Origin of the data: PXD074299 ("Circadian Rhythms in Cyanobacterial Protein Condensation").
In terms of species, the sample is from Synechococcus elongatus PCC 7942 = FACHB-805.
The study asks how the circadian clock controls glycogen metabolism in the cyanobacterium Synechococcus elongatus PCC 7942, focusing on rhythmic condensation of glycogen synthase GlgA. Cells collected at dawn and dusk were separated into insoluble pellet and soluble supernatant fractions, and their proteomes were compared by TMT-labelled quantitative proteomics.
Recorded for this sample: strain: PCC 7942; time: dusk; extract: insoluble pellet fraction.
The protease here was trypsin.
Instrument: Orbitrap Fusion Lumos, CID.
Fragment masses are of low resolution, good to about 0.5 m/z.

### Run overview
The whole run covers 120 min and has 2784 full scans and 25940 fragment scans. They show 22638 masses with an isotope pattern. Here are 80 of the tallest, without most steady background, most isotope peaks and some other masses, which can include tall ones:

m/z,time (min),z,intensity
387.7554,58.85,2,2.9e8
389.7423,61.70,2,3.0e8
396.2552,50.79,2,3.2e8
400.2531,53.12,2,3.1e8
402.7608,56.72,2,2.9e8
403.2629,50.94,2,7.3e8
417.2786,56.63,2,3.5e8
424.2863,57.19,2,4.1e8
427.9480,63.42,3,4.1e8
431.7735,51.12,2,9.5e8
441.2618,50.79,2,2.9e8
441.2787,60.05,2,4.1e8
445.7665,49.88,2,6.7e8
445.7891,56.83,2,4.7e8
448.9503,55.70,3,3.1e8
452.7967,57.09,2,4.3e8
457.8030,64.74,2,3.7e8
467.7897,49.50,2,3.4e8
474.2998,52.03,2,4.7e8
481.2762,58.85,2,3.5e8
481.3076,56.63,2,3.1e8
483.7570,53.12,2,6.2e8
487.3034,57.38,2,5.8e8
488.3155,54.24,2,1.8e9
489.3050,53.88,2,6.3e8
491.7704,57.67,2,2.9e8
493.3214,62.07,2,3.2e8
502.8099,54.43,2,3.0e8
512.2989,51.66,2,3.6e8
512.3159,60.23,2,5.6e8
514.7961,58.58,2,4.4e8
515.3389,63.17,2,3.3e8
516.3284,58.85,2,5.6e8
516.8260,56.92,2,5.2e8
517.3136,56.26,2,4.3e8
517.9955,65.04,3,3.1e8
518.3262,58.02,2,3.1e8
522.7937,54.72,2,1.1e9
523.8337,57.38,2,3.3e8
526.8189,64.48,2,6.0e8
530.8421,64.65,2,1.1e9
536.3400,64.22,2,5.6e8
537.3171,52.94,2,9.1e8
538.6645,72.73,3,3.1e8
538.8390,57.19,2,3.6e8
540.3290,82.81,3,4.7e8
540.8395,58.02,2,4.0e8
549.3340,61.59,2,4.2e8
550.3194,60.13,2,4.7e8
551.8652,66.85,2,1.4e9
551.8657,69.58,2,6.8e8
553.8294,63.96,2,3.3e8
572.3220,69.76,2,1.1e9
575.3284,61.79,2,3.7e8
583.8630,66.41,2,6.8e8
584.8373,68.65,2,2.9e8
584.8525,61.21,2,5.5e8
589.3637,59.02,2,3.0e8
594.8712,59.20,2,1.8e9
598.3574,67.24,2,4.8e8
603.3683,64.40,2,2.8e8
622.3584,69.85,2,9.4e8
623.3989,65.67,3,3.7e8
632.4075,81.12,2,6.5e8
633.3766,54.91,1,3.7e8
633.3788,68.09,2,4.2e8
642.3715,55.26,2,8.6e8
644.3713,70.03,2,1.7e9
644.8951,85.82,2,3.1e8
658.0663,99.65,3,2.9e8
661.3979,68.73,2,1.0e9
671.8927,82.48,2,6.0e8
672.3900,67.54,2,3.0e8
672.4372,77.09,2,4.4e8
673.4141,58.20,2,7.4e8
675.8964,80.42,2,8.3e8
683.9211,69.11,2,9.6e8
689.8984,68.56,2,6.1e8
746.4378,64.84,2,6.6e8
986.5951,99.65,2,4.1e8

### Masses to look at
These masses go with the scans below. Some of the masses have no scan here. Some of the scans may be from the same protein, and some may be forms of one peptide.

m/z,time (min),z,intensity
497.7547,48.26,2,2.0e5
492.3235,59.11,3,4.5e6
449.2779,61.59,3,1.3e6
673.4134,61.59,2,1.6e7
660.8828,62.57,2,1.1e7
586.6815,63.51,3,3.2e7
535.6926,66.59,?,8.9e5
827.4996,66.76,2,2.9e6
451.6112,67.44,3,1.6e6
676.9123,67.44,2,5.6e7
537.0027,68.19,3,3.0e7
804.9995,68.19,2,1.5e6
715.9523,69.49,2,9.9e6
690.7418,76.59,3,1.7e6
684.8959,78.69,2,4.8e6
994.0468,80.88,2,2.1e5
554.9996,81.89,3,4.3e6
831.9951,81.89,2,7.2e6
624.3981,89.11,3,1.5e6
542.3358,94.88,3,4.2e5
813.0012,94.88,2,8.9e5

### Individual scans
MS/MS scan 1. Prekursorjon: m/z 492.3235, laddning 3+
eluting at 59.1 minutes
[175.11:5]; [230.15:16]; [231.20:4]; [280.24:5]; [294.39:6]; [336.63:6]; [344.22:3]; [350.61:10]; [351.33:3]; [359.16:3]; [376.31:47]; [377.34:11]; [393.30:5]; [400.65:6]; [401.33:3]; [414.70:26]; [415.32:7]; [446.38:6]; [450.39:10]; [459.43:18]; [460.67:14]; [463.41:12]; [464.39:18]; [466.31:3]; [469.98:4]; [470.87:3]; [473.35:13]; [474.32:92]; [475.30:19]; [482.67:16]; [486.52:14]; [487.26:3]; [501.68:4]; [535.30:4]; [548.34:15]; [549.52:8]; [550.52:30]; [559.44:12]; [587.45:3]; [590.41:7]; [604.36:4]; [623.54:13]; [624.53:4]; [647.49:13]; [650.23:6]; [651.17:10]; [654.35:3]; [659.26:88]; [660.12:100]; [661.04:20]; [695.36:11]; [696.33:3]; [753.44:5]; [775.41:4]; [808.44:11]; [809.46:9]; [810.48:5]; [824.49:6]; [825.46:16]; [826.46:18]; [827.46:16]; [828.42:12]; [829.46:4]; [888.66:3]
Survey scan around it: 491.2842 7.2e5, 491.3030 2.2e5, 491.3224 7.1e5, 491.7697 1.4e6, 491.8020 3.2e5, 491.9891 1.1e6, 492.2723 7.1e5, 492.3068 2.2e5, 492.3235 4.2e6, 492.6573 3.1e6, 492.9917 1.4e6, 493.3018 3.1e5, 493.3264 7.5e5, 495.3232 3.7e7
Candidate peptides:
  (tmt)-K(tmt)IQVGDK(tmt) (confidence 0.98)
Protein: DNA-directed RNA polymerase subunit beta (rpoB, Q31N17)
Fragment assignments:
474.32 → y2-NH3
376.31 → y1
550.52 → b6²⁺
475.30 → y2-NH3 iso1
464.39 → b4²⁺
548.34 → y3
486.52 → prec-H2O³⁺
647.49 → y4
473.35 → y2-H2O
559.44 → a1
377.34 → y1 iso1
775.41 → y5
587.45 → b1
888.66 → y6

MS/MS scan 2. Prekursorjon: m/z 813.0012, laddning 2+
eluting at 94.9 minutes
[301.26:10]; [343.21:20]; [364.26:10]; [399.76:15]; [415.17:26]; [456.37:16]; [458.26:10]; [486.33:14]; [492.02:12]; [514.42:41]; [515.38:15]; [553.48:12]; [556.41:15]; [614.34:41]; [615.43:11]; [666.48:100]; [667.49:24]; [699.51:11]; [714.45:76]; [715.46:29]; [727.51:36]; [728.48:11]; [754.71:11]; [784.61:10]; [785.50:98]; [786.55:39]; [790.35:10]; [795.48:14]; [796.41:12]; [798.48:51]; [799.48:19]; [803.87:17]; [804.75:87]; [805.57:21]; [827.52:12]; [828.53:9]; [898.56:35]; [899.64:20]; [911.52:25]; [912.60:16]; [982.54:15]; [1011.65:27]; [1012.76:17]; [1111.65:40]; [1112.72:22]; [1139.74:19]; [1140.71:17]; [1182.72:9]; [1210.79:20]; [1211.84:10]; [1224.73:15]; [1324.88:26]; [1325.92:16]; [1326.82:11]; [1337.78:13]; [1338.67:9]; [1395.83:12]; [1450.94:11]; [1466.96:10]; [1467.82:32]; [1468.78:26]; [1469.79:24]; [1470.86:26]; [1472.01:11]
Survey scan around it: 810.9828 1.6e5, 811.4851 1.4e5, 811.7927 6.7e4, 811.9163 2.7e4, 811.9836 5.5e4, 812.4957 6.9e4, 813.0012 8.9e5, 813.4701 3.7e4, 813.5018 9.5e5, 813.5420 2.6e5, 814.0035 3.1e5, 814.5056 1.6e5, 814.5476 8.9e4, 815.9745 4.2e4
Candidate peptides:
  (tmt)-ANAQLAIAEILLR (confidence 0.99)
Protein: TPR repeat (Synpcc7942_0047, Q31S90)
Fragment assignments:
714.45 → y6
798.48 → b6
614.34 → b4
514.42 → y4
1111.65 → b9
727.51 → b5
898.56 → y8
715.46 → y6 iso1
1011.65 → y9
415.17 → b2
1324.88 → y12
911.52 → b7
1112.72 → b9 iso1
899.64 → y8 iso1
1210.79 → y11
799.48 → b6 iso1
1139.74 → y10
1140.71 → y10 iso1
1012.76 → y9 iso1
803.87 → prec-H2O²⁺
912.60 → b7 iso1
1325.92 → y12 iso1
515.38 → y4 iso1
1224.73 → b10
982.54 → b8
486.33 → b3
1337.78 → b11
827.52 → y7
615.43 → b4 iso1
728.48 → b5 iso1
1450.94 → b12
699.51 → a5
1211.84 → y11 iso1
458.26 → a3
301.26 → b1
1338.67 → b11 iso1

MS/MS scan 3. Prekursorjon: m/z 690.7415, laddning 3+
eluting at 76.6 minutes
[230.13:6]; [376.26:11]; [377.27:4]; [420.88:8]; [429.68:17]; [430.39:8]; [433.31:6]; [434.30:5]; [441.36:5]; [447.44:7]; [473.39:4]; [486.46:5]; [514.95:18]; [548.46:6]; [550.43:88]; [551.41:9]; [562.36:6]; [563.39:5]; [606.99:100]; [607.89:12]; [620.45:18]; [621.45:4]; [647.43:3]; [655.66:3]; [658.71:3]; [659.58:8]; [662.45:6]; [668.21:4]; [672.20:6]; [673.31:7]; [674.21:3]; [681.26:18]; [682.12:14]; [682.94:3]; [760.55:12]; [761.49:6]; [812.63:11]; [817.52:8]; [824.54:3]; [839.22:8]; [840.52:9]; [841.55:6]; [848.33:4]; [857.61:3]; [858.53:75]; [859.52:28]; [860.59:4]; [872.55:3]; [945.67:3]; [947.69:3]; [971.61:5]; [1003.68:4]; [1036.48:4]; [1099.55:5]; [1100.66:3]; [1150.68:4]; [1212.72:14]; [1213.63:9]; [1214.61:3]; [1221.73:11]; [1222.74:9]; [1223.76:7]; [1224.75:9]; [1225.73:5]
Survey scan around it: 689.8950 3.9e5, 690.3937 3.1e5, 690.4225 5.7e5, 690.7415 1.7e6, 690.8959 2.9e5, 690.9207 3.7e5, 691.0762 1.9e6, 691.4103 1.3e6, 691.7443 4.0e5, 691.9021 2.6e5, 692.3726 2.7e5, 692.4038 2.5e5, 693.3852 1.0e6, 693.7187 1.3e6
Candidate peptides:
  (tmt)-QAPGAGIGFAIPVNTAK(tmt) (confidence 0.99)
Protein: Uncharacterized serine protease syc0938_d (syc0938_d, P05676)
Fragment assignments:
606.99 → b11²⁺
550.43 → b10²⁺
858.53 → y6
859.52 → y6 iso1
514.95 → b9²⁺
1212.72 → b11
376.26 → y1
812.63 → b15²⁺ or y15-H2O²⁺
1213.63 → b11 iso1
840.52 → y6-H2O
839.22 → b16-H2O²⁺
447.44 → y2
662.45 → y4
548.46 → y3
441.36 → b8²⁺
1099.55 → b10
971.61 → y7
486.46 → y7²⁺
377.27 → y1 iso1
824.54 → b7
1100.66 → b10 iso1

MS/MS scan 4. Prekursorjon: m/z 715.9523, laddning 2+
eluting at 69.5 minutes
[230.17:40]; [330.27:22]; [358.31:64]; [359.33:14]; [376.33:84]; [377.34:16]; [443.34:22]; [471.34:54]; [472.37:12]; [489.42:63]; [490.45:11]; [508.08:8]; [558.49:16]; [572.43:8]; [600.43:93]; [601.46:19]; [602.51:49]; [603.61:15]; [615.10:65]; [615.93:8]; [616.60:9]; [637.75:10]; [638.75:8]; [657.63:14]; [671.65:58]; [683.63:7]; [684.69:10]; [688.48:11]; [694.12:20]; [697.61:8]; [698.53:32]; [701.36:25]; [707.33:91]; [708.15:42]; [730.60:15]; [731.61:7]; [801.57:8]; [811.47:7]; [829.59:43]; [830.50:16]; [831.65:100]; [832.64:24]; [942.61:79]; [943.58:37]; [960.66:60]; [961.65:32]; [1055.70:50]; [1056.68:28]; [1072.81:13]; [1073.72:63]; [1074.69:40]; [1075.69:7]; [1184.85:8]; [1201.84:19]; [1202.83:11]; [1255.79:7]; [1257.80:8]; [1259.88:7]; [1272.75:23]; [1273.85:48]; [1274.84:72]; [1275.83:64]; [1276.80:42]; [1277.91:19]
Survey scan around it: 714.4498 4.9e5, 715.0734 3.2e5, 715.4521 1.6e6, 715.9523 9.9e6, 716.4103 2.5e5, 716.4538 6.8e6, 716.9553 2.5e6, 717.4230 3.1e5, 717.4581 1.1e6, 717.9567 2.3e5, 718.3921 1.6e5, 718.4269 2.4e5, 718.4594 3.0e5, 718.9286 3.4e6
Candidate peptides:
  (tmt)-QIETQLLK(tmt) (confidence 0.99)
Protein: Uncharacterized serine protease syc0938_d (syc0938_d, P05676)
Fragment assignments:
831.65 → y5
600.43 → b3
707.33 → prec-H2O²⁺
376.33 → y1
942.61 → b6
358.31 → b1
1073.72 → y7
489.42 → y2
960.66 → y6
471.34 → b2
1055.70 → b7
602.51 → y3
829.59 → b5
1074.69 → y7 iso1
943.58 → b6 iso1
961.65 → y6 iso1
701.36 → b4
832.64 → y5 iso1
330.27 → a1
443.34 → a2
601.46 → b3 iso1
830.50 → b5 iso1
377.34 → y1 iso1
603.61 → y3 iso1
730.60 → y4
490.45 → y2 iso1
572.43 → a3
801.57 → a5
683.63 → b4-H2O
731.61 → y4 iso1
811.47 → b5-H2O

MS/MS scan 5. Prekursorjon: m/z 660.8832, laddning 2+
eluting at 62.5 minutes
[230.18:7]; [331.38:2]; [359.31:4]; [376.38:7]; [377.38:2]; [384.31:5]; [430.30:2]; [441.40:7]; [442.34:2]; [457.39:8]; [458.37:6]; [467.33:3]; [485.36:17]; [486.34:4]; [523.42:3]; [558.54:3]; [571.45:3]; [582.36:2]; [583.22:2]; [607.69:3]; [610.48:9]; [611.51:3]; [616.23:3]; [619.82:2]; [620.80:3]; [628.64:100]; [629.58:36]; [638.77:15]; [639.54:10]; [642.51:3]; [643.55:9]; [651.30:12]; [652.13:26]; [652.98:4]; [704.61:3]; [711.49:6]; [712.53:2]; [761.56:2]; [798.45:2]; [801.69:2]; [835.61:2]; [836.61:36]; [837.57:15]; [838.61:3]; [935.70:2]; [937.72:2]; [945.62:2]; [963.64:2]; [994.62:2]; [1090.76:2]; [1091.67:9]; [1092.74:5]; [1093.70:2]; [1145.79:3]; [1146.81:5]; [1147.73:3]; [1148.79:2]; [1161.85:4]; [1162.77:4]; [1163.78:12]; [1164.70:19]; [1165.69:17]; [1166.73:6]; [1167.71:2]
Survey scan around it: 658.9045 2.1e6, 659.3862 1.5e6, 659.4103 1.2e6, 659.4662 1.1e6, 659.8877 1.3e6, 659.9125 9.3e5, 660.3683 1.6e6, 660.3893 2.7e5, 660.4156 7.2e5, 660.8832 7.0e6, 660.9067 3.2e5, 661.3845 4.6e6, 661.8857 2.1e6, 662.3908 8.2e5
Candidate peptides:
  (tmt)-PGTPESFK(tmt) (confidence 0.99)
Protein: DNA-directed RNA polymerase subunit beta (rpoB, Q31N17)
Fragment assignments:
836.61 → y5
652.13 → prec-H2O²⁺
485.36 → b3
837.57 → y5 iso1
610.48 → y3
457.39 → a3
376.38 → y1
711.49 → b5
384.31 → b2
486.34 → b3 iso1
359.31 → y1-NH3
467.33 → b3-H2O
611.51 → y3 iso1
523.42 → y2
712.53 → b5 iso1
945.62 → b7
798.45 → b6
377.38 → y1 iso1

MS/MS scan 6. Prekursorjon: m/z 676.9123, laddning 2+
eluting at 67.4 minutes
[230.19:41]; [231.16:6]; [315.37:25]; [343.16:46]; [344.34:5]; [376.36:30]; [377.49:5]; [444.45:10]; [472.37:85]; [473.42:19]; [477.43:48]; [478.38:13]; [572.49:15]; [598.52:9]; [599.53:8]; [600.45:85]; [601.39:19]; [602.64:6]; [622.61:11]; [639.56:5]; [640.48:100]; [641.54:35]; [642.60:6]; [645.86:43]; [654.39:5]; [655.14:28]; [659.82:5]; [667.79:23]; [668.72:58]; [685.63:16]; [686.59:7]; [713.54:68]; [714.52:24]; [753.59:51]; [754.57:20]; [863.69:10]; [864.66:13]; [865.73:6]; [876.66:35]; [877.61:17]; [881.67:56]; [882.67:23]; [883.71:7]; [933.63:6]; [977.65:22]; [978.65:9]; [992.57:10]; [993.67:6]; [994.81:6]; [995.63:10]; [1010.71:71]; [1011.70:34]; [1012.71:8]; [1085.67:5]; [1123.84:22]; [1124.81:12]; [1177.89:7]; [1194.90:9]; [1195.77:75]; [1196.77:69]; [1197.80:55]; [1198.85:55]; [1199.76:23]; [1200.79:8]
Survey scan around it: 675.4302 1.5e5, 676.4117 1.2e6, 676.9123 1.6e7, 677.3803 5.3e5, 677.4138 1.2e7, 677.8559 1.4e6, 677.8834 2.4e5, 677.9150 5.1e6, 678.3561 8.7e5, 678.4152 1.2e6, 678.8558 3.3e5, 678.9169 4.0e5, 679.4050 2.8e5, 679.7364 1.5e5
Candidate peptides:
  (tmt)-IEQIYTK(tmt) (confidence 0.99)
Protein: thioredoxin-dependent peroxiredoxin (Synpcc7942_1806, Q31M83)
Fragment assignments:
640.48 → y3
472.37 → b2
600.45 → b3
1010.71 → y6
713.54 → b4
881.67 → y5
753.59 → y4
477.43 → y2
641.54 → y3 iso1
876.66 → b5
1011.70 → y6 iso1
376.36 → y1
315.37 → a1
714.52 → b4 iso1
882.67 → y5 iso1
977.65 → b6
754.57 → y4 iso1
473.42 → b2 iso1
601.39 → b3 iso1
877.61 → b5 iso1
572.49 → a3
864.66 → y5-NH3
478.38 → y2 iso1
863.69 → y5-H2O
444.45 → a2
992.57 → y6-H2O
978.65 → b6 iso1
865.73 → y5-NH3 iso1

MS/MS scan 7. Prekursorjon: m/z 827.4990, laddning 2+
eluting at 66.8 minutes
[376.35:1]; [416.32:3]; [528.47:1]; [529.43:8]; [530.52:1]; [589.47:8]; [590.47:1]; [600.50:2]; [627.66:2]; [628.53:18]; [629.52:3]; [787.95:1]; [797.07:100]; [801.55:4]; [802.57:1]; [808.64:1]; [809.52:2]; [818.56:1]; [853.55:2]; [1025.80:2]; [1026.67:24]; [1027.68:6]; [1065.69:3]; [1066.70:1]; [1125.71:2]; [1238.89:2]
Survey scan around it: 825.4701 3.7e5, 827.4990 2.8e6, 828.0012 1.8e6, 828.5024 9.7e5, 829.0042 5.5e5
Candidate peptides:
  (tmt)-SVLVPQPDGGVK(tmt) (confidence 0.99)
Protein: DUF4330 domain-containing protein (Synpcc7942_1932, Q31LV7)
Fragment assignments:
1026.67 → y8
628.53 → b4
529.43 → b3
589.47 → y4
1027.68 → y8 iso1
801.55 → y6
1065.69 → b8
629.52 → b4 iso1
416.32 → b2
1125.71 → y9
530.52 → b3 iso1
1066.70 → b8 iso1
802.57 → y6 iso1
376.35 → y1
590.47 → y4 iso1

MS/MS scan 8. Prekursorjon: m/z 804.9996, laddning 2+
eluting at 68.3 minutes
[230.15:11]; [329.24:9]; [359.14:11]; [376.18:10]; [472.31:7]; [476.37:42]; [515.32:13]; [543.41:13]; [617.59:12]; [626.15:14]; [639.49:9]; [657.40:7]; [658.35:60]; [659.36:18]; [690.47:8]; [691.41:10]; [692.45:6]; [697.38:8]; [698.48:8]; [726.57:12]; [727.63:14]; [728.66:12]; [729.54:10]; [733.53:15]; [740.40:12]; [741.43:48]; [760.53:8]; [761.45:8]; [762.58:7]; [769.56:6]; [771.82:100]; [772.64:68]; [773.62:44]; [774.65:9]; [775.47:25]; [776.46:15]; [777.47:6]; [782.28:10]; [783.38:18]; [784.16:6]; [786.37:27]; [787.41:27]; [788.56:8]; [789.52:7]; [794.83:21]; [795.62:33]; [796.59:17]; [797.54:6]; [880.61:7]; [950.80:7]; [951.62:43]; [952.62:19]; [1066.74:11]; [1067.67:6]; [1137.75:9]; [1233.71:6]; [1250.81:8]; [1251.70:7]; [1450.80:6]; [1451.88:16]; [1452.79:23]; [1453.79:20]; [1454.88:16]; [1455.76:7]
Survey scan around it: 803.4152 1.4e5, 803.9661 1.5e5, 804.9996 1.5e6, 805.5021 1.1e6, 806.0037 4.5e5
Candidate peptides:
  (tmt)-ELADAFK(tmt)K(tmt) (confidence 0.99)
Protein: Nucleoid-associated protein Synpcc7942_0464 (Synpcc7942_0464, Q8GMT0)
Fragment assignments:
658.35 → b4
951.62 → y4
476.37 → y4²⁺
795.62 → prec-H2O²⁺
952.62 → y4 iso1
659.36 → b4 iso1
733.53 → y2
626.15 → y7²⁺
543.41 → b3
515.32 → a3
1066.74 → y5
359.14 → b1
376.18 → y1
1137.75 → y6
1250.81 → y7
472.31 → b2
1251.70 → y7 iso1
880.61 → y3
1067.67 → y5 iso1

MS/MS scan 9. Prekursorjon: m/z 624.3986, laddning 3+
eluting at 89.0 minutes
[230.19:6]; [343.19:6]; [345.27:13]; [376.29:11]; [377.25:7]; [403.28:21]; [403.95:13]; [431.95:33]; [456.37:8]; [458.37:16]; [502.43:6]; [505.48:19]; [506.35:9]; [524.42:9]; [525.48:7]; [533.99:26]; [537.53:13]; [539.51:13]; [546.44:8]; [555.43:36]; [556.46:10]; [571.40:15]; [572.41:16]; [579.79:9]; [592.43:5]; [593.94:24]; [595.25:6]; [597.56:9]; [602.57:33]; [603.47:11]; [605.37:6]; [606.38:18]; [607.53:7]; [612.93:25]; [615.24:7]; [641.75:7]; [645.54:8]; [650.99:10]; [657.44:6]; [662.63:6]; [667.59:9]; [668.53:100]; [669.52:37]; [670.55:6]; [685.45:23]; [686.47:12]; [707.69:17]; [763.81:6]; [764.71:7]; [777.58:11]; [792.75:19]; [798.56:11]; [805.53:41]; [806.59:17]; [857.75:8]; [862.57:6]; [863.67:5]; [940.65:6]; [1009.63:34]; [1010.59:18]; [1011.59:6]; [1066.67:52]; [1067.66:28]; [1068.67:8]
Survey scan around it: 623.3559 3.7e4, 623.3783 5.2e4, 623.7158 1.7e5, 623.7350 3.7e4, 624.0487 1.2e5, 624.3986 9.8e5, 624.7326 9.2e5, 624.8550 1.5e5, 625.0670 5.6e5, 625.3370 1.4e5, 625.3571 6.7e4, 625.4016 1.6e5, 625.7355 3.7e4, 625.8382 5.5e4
Candidate peptides:
  (tmt)-ILVLHGPNLNLLGLR (confidence 0.99)
Protein: 3-dehydroquinate dehydratase (aroQ, Q31PS4)
Fragment assignments:
668.53 → b4
1066.67 → y10
805.53 → b5
669.52 → b4 iso1
555.43 → b3
1009.63 → y9
431.95 → b6²⁺
602.57 → y11²⁺
1067.66 → y10 iso1
533.99 → y10²⁺
593.94 → b9²⁺
685.45 → y6
403.28 → b5²⁺
505.48 → y9²⁺
792.75 → b13²⁺
1010.59 → y9 iso1
707.69 → b11²⁺
806.59 → b5 iso1
458.37 → y4
571.40 → y5
345.27 → y3
537.53 → b8²⁺
686.47 → y6 iso1
798.56 → y7
777.58 → a5
650.99 → b10²⁺
556.46 → b3 iso1
456.37 → b2
862.57 → b6

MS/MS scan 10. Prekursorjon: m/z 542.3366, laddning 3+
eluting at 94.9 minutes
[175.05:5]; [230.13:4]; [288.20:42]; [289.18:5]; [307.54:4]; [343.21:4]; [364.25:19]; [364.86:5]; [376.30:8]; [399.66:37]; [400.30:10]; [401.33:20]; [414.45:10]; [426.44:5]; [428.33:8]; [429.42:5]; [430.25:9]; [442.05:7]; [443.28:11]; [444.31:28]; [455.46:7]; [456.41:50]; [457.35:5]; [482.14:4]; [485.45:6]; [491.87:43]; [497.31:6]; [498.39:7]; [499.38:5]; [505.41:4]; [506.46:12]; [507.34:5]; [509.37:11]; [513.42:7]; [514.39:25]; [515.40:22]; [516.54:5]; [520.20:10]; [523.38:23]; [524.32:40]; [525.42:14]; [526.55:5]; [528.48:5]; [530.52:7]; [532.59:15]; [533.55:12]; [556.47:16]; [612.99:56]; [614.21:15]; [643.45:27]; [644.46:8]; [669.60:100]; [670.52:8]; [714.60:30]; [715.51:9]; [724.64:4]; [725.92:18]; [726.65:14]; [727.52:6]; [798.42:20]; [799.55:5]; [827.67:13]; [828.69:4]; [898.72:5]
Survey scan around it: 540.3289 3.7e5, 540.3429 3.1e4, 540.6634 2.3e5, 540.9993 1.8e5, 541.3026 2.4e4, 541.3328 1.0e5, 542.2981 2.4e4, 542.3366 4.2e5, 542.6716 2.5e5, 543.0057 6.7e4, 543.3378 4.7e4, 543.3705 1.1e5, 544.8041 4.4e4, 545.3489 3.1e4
Same neutral mass as scan 2, at another charge and at about the same time. Shared peaks include that scan's b6, y4, y6, y7 and y8.
Candidate peptides:
  (tmt)-ANAQLAIAEILLR (confidence 0.99)
Protein: TPR repeat (Synpcc7942_0047, Q31S90)
Fragment assignments:
669.60 → b11²⁺
612.99 → b10²⁺
456.41 → b7²⁺
491.87 → b8²⁺
288.20 → y2
399.66 → b6²⁺
714.60 → y6
643.45 → y5
514.39 → y4
401.33 → y3
798.42 → b6
364.25 → b5²⁺
725.92 → b12²⁺
556.47 → b9²⁺
827.67 → y7
506.46 → y9²⁺
414.45 → y7²⁺
715.51 → y6 iso1
644.46 → y5 iso1
799.55 → b6 iso1
898.72 → y8
175.05 → y1
828.69 → y7 iso1

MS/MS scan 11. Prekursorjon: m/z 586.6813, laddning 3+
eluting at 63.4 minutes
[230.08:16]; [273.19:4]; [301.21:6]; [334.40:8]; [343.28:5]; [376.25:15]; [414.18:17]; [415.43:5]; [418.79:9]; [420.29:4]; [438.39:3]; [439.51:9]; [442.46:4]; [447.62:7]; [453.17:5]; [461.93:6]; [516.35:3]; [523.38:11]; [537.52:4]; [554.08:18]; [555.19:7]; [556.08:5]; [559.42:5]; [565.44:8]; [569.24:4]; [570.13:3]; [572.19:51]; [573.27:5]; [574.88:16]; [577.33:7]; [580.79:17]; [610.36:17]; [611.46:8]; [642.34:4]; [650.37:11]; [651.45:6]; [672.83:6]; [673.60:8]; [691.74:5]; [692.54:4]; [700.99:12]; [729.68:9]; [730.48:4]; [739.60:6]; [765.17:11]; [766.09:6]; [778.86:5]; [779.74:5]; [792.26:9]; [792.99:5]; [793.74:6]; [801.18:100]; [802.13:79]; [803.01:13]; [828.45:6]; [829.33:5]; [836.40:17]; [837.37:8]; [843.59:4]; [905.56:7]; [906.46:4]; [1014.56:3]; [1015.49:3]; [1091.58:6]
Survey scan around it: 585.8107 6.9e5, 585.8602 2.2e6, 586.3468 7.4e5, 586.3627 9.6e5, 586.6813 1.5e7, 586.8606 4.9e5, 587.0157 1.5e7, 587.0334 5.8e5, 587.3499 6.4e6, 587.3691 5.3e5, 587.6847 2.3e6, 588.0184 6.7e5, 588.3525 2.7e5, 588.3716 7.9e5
Against scan 5, this peptide measures about 437.27 Da heavier. The peaks in common include scan 5's y1, y2, y3 and y5.
Candidate peptides:
  (tmt)-AIPRPGTPESFK(tmt) (confidence 0.99)
Protein: DNA-directed RNA polymerase subunit beta (rpoB, Q31N17)
Fragment assignments:
414.18 → b2
836.40 → y5
580.79 → prec-H2O³⁺
610.36 → y3
574.88 → b9²⁺
376.25 → y1
523.38 → y2
650.37 → b4-NH3
418.79 → y5²⁺
729.68 → y11²⁺
837.37 → y5 iso1
611.46 → y3 iso1
905.56 → b7-NH3
672.83 → y10²⁺
651.45 → b4-NH3 iso1
1091.58 → y8
461.93 → b7²⁺
301.21 → b1
273.19 → a1
906.46 → b7-NH3 iso1

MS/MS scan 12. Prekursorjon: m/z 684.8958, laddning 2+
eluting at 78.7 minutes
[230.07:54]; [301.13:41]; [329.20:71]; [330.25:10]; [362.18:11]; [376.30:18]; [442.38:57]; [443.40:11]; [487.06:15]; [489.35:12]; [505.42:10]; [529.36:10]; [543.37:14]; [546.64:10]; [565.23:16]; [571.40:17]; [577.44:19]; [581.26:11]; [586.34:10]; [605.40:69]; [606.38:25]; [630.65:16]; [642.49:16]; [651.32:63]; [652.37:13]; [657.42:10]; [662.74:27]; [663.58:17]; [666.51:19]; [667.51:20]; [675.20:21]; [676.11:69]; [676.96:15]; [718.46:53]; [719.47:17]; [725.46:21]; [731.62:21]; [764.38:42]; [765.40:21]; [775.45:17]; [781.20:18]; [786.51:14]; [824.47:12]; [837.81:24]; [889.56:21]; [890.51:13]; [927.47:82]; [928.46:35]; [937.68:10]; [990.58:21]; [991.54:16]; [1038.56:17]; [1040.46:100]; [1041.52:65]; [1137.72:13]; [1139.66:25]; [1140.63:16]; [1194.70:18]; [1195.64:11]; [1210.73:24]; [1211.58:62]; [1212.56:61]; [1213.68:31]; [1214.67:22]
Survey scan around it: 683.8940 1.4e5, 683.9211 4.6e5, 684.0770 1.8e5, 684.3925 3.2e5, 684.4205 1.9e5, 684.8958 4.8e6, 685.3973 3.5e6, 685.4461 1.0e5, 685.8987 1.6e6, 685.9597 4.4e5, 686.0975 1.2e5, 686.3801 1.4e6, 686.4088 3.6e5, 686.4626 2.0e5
Candidate peptides:
  (tmt)-VLYLGNTFGR (confidence 0.99)
Protein: DNA polymerase I (polA, Q31RU3)
Fragment assignments:
1040.46 → y9
927.47 → y8
329.20 → b1
605.40 → b3
676.11 → prec-H2O²⁺
1041.52 → y9 iso1
651.32 → y6
442.38 → b2
718.46 → b4
764.38 → y7
301.13 → a1
928.46 → y8 iso1
606.38 → b3 iso1
990.58 → b7
889.56 → b6
765.40 → y7 iso1
577.44 → a3
1194.70 → b9
775.45 → b5
719.47 → b4 iso1
991.54 → b7 iso1
890.51 → b6 iso1
1137.72 → b8
652.37 → y6 iso1
362.18 → y3-NH3
443.40 → b2 iso1
1195.64 → b9 iso1

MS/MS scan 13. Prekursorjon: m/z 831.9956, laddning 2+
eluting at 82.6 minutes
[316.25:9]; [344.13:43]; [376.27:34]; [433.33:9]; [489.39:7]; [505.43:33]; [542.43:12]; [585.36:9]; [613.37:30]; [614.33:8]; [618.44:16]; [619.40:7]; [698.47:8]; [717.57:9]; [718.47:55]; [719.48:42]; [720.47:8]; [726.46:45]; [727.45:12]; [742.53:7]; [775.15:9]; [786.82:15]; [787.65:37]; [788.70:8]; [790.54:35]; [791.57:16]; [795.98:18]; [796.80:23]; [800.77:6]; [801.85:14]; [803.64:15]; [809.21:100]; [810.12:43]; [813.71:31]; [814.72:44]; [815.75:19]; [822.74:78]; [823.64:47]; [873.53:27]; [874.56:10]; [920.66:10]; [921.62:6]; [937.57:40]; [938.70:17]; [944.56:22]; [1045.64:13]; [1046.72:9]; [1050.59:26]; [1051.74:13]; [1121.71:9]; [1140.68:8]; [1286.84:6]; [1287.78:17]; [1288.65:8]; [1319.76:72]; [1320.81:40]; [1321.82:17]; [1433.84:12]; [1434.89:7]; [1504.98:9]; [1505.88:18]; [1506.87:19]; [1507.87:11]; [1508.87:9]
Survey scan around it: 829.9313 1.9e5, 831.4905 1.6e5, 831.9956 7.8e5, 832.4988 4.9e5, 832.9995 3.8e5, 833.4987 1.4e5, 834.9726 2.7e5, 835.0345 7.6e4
Candidate peptides:
  (tmt)-NPTALFATIEK(tmt) (confidence 0.99)
Protein: DUF4330 domain-containing protein (Synpcc7942_1932, Q31LV7)
Fragment assignments:
822.74 → prec-H2O²⁺
1319.76 → y10
726.46 → b5
344.13 → b1
719.48 → y4
1320.81 → y10 iso1
937.57 → y6
790.54 → y5
376.27 → y1
505.43 → y2
613.37 → b4
873.53 → b6
1050.59 → y7
944.56 → b7
938.70 → y6 iso1
1287.78 → b10
618.44 → y3
791.57 → y5 iso1
1045.64 → b8
1051.74 → y7 iso1
542.43 → b3
727.45 → b5 iso1
874.56 → b6 iso1
1121.71 → y8
1046.72 → b8 iso1
585.36 → a4
316.25 → a1
720.47 → y4 iso1
614.33 → b4 iso1
1140.68 → b9-H2O
698.47 → a5
1288.65 → b10 iso1
619.40 → y3 iso1

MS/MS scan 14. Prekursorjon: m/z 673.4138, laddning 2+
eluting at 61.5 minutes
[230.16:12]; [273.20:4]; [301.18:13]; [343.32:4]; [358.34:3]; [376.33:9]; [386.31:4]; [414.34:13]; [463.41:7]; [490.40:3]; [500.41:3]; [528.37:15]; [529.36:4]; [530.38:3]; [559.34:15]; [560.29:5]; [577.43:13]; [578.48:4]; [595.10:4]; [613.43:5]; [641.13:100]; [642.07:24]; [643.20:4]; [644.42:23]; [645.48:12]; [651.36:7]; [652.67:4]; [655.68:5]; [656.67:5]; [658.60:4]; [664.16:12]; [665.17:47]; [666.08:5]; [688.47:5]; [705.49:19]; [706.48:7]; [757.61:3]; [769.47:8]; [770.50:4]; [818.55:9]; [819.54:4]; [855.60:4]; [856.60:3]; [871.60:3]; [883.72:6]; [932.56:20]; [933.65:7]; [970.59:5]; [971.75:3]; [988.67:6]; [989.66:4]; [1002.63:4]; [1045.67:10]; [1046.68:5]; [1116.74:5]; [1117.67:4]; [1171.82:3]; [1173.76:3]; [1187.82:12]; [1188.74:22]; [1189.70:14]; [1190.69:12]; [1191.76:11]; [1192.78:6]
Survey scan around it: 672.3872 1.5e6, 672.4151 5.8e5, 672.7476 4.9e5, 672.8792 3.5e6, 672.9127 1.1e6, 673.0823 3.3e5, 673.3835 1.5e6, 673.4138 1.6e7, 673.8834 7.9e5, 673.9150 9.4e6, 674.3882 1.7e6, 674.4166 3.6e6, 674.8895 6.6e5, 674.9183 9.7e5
Candidate peptides:
  (tmt)-ALNIQNSK(tmt) (confidence 0.99)
Protein: Phosphate-binding protein (Synpcc7942_2444, Q31KE5)
Fragment assignments:
932.56 → y6
705.49 → y4
559.34 → y3-H2O
528.37 → b3
414.34 → b2
577.43 → y3
301.18 → b1
1045.67 → y7
818.55 → y5
376.33 → y1
769.47 → b5
463.41 → y2
933.65 → y6 iso1
706.48 → y4 iso1
883.72 → b6
688.47 → y4-NH3
613.43 → a4
1046.68 → y7 iso1
970.59 → b7
529.36 → b3 iso1
386.31 → a2
855.60 → a6
819.54 → y5 iso1
273.20 → a1
578.48 → y3 iso1
770.50 → b5 iso1
358.34 → y1-H2O
971.75 → b7 iso1
500.41 → a3

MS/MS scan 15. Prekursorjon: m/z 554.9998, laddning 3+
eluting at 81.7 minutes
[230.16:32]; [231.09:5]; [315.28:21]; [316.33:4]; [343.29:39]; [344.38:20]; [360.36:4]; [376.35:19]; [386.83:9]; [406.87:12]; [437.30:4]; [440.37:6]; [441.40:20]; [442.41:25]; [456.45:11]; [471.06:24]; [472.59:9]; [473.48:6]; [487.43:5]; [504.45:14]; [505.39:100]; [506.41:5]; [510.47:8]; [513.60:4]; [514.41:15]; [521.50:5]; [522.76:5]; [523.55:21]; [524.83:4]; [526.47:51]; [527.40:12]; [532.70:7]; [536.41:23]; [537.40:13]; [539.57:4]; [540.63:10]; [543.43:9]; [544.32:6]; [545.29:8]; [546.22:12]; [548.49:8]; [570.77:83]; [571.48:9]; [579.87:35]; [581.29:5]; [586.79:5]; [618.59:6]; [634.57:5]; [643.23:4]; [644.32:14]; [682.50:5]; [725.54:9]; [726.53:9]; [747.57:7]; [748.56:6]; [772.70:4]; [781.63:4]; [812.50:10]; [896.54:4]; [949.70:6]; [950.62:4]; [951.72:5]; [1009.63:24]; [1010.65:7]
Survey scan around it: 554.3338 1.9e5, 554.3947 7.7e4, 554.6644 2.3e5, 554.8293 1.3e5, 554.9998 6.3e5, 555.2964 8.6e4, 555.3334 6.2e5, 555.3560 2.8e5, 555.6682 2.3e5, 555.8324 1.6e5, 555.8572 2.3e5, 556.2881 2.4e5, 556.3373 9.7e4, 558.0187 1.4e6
Same neutral mass as scan 13, at another charge. The peaks in common include scan 13's y1, y2 and y3.
Candidate peptides:
  (tmt)-NPTALFATIEK(tmt) (confidence 0.99)
Protein: DUF4330 domain-containing protein (Synpcc7942_1932, Q31LV7)
Fragment assignments:
505.39 → y2
570.77 → b9-H2O²⁺
579.87 → b9²⁺
523.55 → b8²⁺
441.40 → b2
376.35 → y1
514.41 → a3 or b8-H2O²⁺
644.32 → b10²⁺
386.83 → y5-H2O²⁺
618.59 → y3
506.41 → y2 iso1
487.43 → y2-H2O
437.30 → b6²⁺
360.36 → y4²⁺

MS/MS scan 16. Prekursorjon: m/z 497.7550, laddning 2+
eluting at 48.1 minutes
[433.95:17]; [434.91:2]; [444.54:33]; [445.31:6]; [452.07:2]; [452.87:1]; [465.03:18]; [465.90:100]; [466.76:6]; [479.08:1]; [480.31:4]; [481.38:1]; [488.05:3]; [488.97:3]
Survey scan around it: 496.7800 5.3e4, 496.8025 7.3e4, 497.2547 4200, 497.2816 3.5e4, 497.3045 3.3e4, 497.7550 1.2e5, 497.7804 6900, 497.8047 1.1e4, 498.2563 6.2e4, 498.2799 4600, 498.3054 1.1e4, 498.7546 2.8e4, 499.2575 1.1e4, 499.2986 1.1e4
Candidate peptides:
  (tmt)-GM(ox)M(ox)PAAR (confidence 0.60)
  other (confidence 0.40)
Protein: Phosphatidate cytidylyltransferase (Synpcc7942_0394, Q31R93), if the peptide is right
Fragment assignments:
433.95 → b2
488.97 → prec-H2O²⁺
434.91 → b2 iso1

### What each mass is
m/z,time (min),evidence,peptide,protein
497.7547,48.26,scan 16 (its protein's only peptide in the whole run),(tmt)-GM(ox)M(ox)PAAR (uncertain),"Phosphatidate cytidylyltransferase (Q31R93), if the peptide is right (rests on one peptide)"
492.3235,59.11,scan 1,(tmt)-K(tmt)IQVGDK(tmt),rpoB
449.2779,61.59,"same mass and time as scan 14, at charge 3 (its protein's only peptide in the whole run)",(tmt)-ALNIQNSK(tmt),Phosphate-binding protein (Q31KE5) (rests on one peptide)
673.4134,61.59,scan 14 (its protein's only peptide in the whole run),(tmt)-ALNIQNSK(tmt),Phosphate-binding protein (Q31KE5) (rests on one peptide)
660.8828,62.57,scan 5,(tmt)-PGTPESFK(tmt),rpoB
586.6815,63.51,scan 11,(tmt)-AIPRPGTPESFK(tmt),rpoB
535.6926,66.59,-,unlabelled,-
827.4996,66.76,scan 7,(tmt)-SVLVPQPDGGVK(tmt),DUF4330 domain-containing protein (Q31LV7)
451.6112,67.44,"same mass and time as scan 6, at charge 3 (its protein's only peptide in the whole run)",(tmt)-IEQIYTK(tmt),thioredoxin-dependent peroxiredoxin (Q31M83) (rests on one peptide)
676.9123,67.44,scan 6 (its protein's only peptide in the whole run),(tmt)-IEQIYTK(tmt),thioredoxin-dependent peroxiredoxin (Q31M83) (rests on one peptide)
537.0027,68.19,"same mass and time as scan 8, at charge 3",(tmt)-ELADAFK(tmt)K(tmt),Synpcc7942_0464
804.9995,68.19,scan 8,(tmt)-ELADAFK(tmt)K(tmt),Synpcc7942_0464
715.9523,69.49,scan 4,(tmt)-QIETQLLK(tmt),syc0938_d
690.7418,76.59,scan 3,(tmt)-QAPGAGIGFAIPVNTAK(tmt),syc0938_d
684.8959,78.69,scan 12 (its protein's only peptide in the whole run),(tmt)-VLYLGNTFGR,polA (rests on one peptide)
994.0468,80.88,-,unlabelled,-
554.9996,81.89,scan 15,(tmt)-NPTALFATIEK(tmt),DUF4330 domain-containing protein (Q31LV7)
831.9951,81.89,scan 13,(tmt)-NPTALFATIEK(tmt),DUF4330 domain-containing protein (Q31LV7)
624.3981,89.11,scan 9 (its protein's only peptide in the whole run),(tmt)-ILVLHGPNLNLLGLR,aroQ (rests on one peptide)
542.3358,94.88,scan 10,(tmt)-ANAQLAIAEILLR,TPR repeat (Q31S90)
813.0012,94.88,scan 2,(tmt)-ANAQLAIAEILLR,TPR repeat (Q31S90)

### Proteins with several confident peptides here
- Scans 1, 5 and 11: 3 peptides of DNA-directed RNA polymerase subunit beta (rpoB, Q31N17). These scans cover residues 815-821 and 1030-1041 of its 1100 residues.
- Scans 3 and 4: 2 peptides of Uncharacterized serine protease syc0938_d (syc0938_d, P05676). These scans cover residues 270-294 of its 406 residues.
- Scans 7, 13 and 15: 2 peptides of DUF4330 domain-containing protein (Synpcc7942_1932, Q31LV7). These scans cover residues 65-75 and 102-113 of its 177 residues.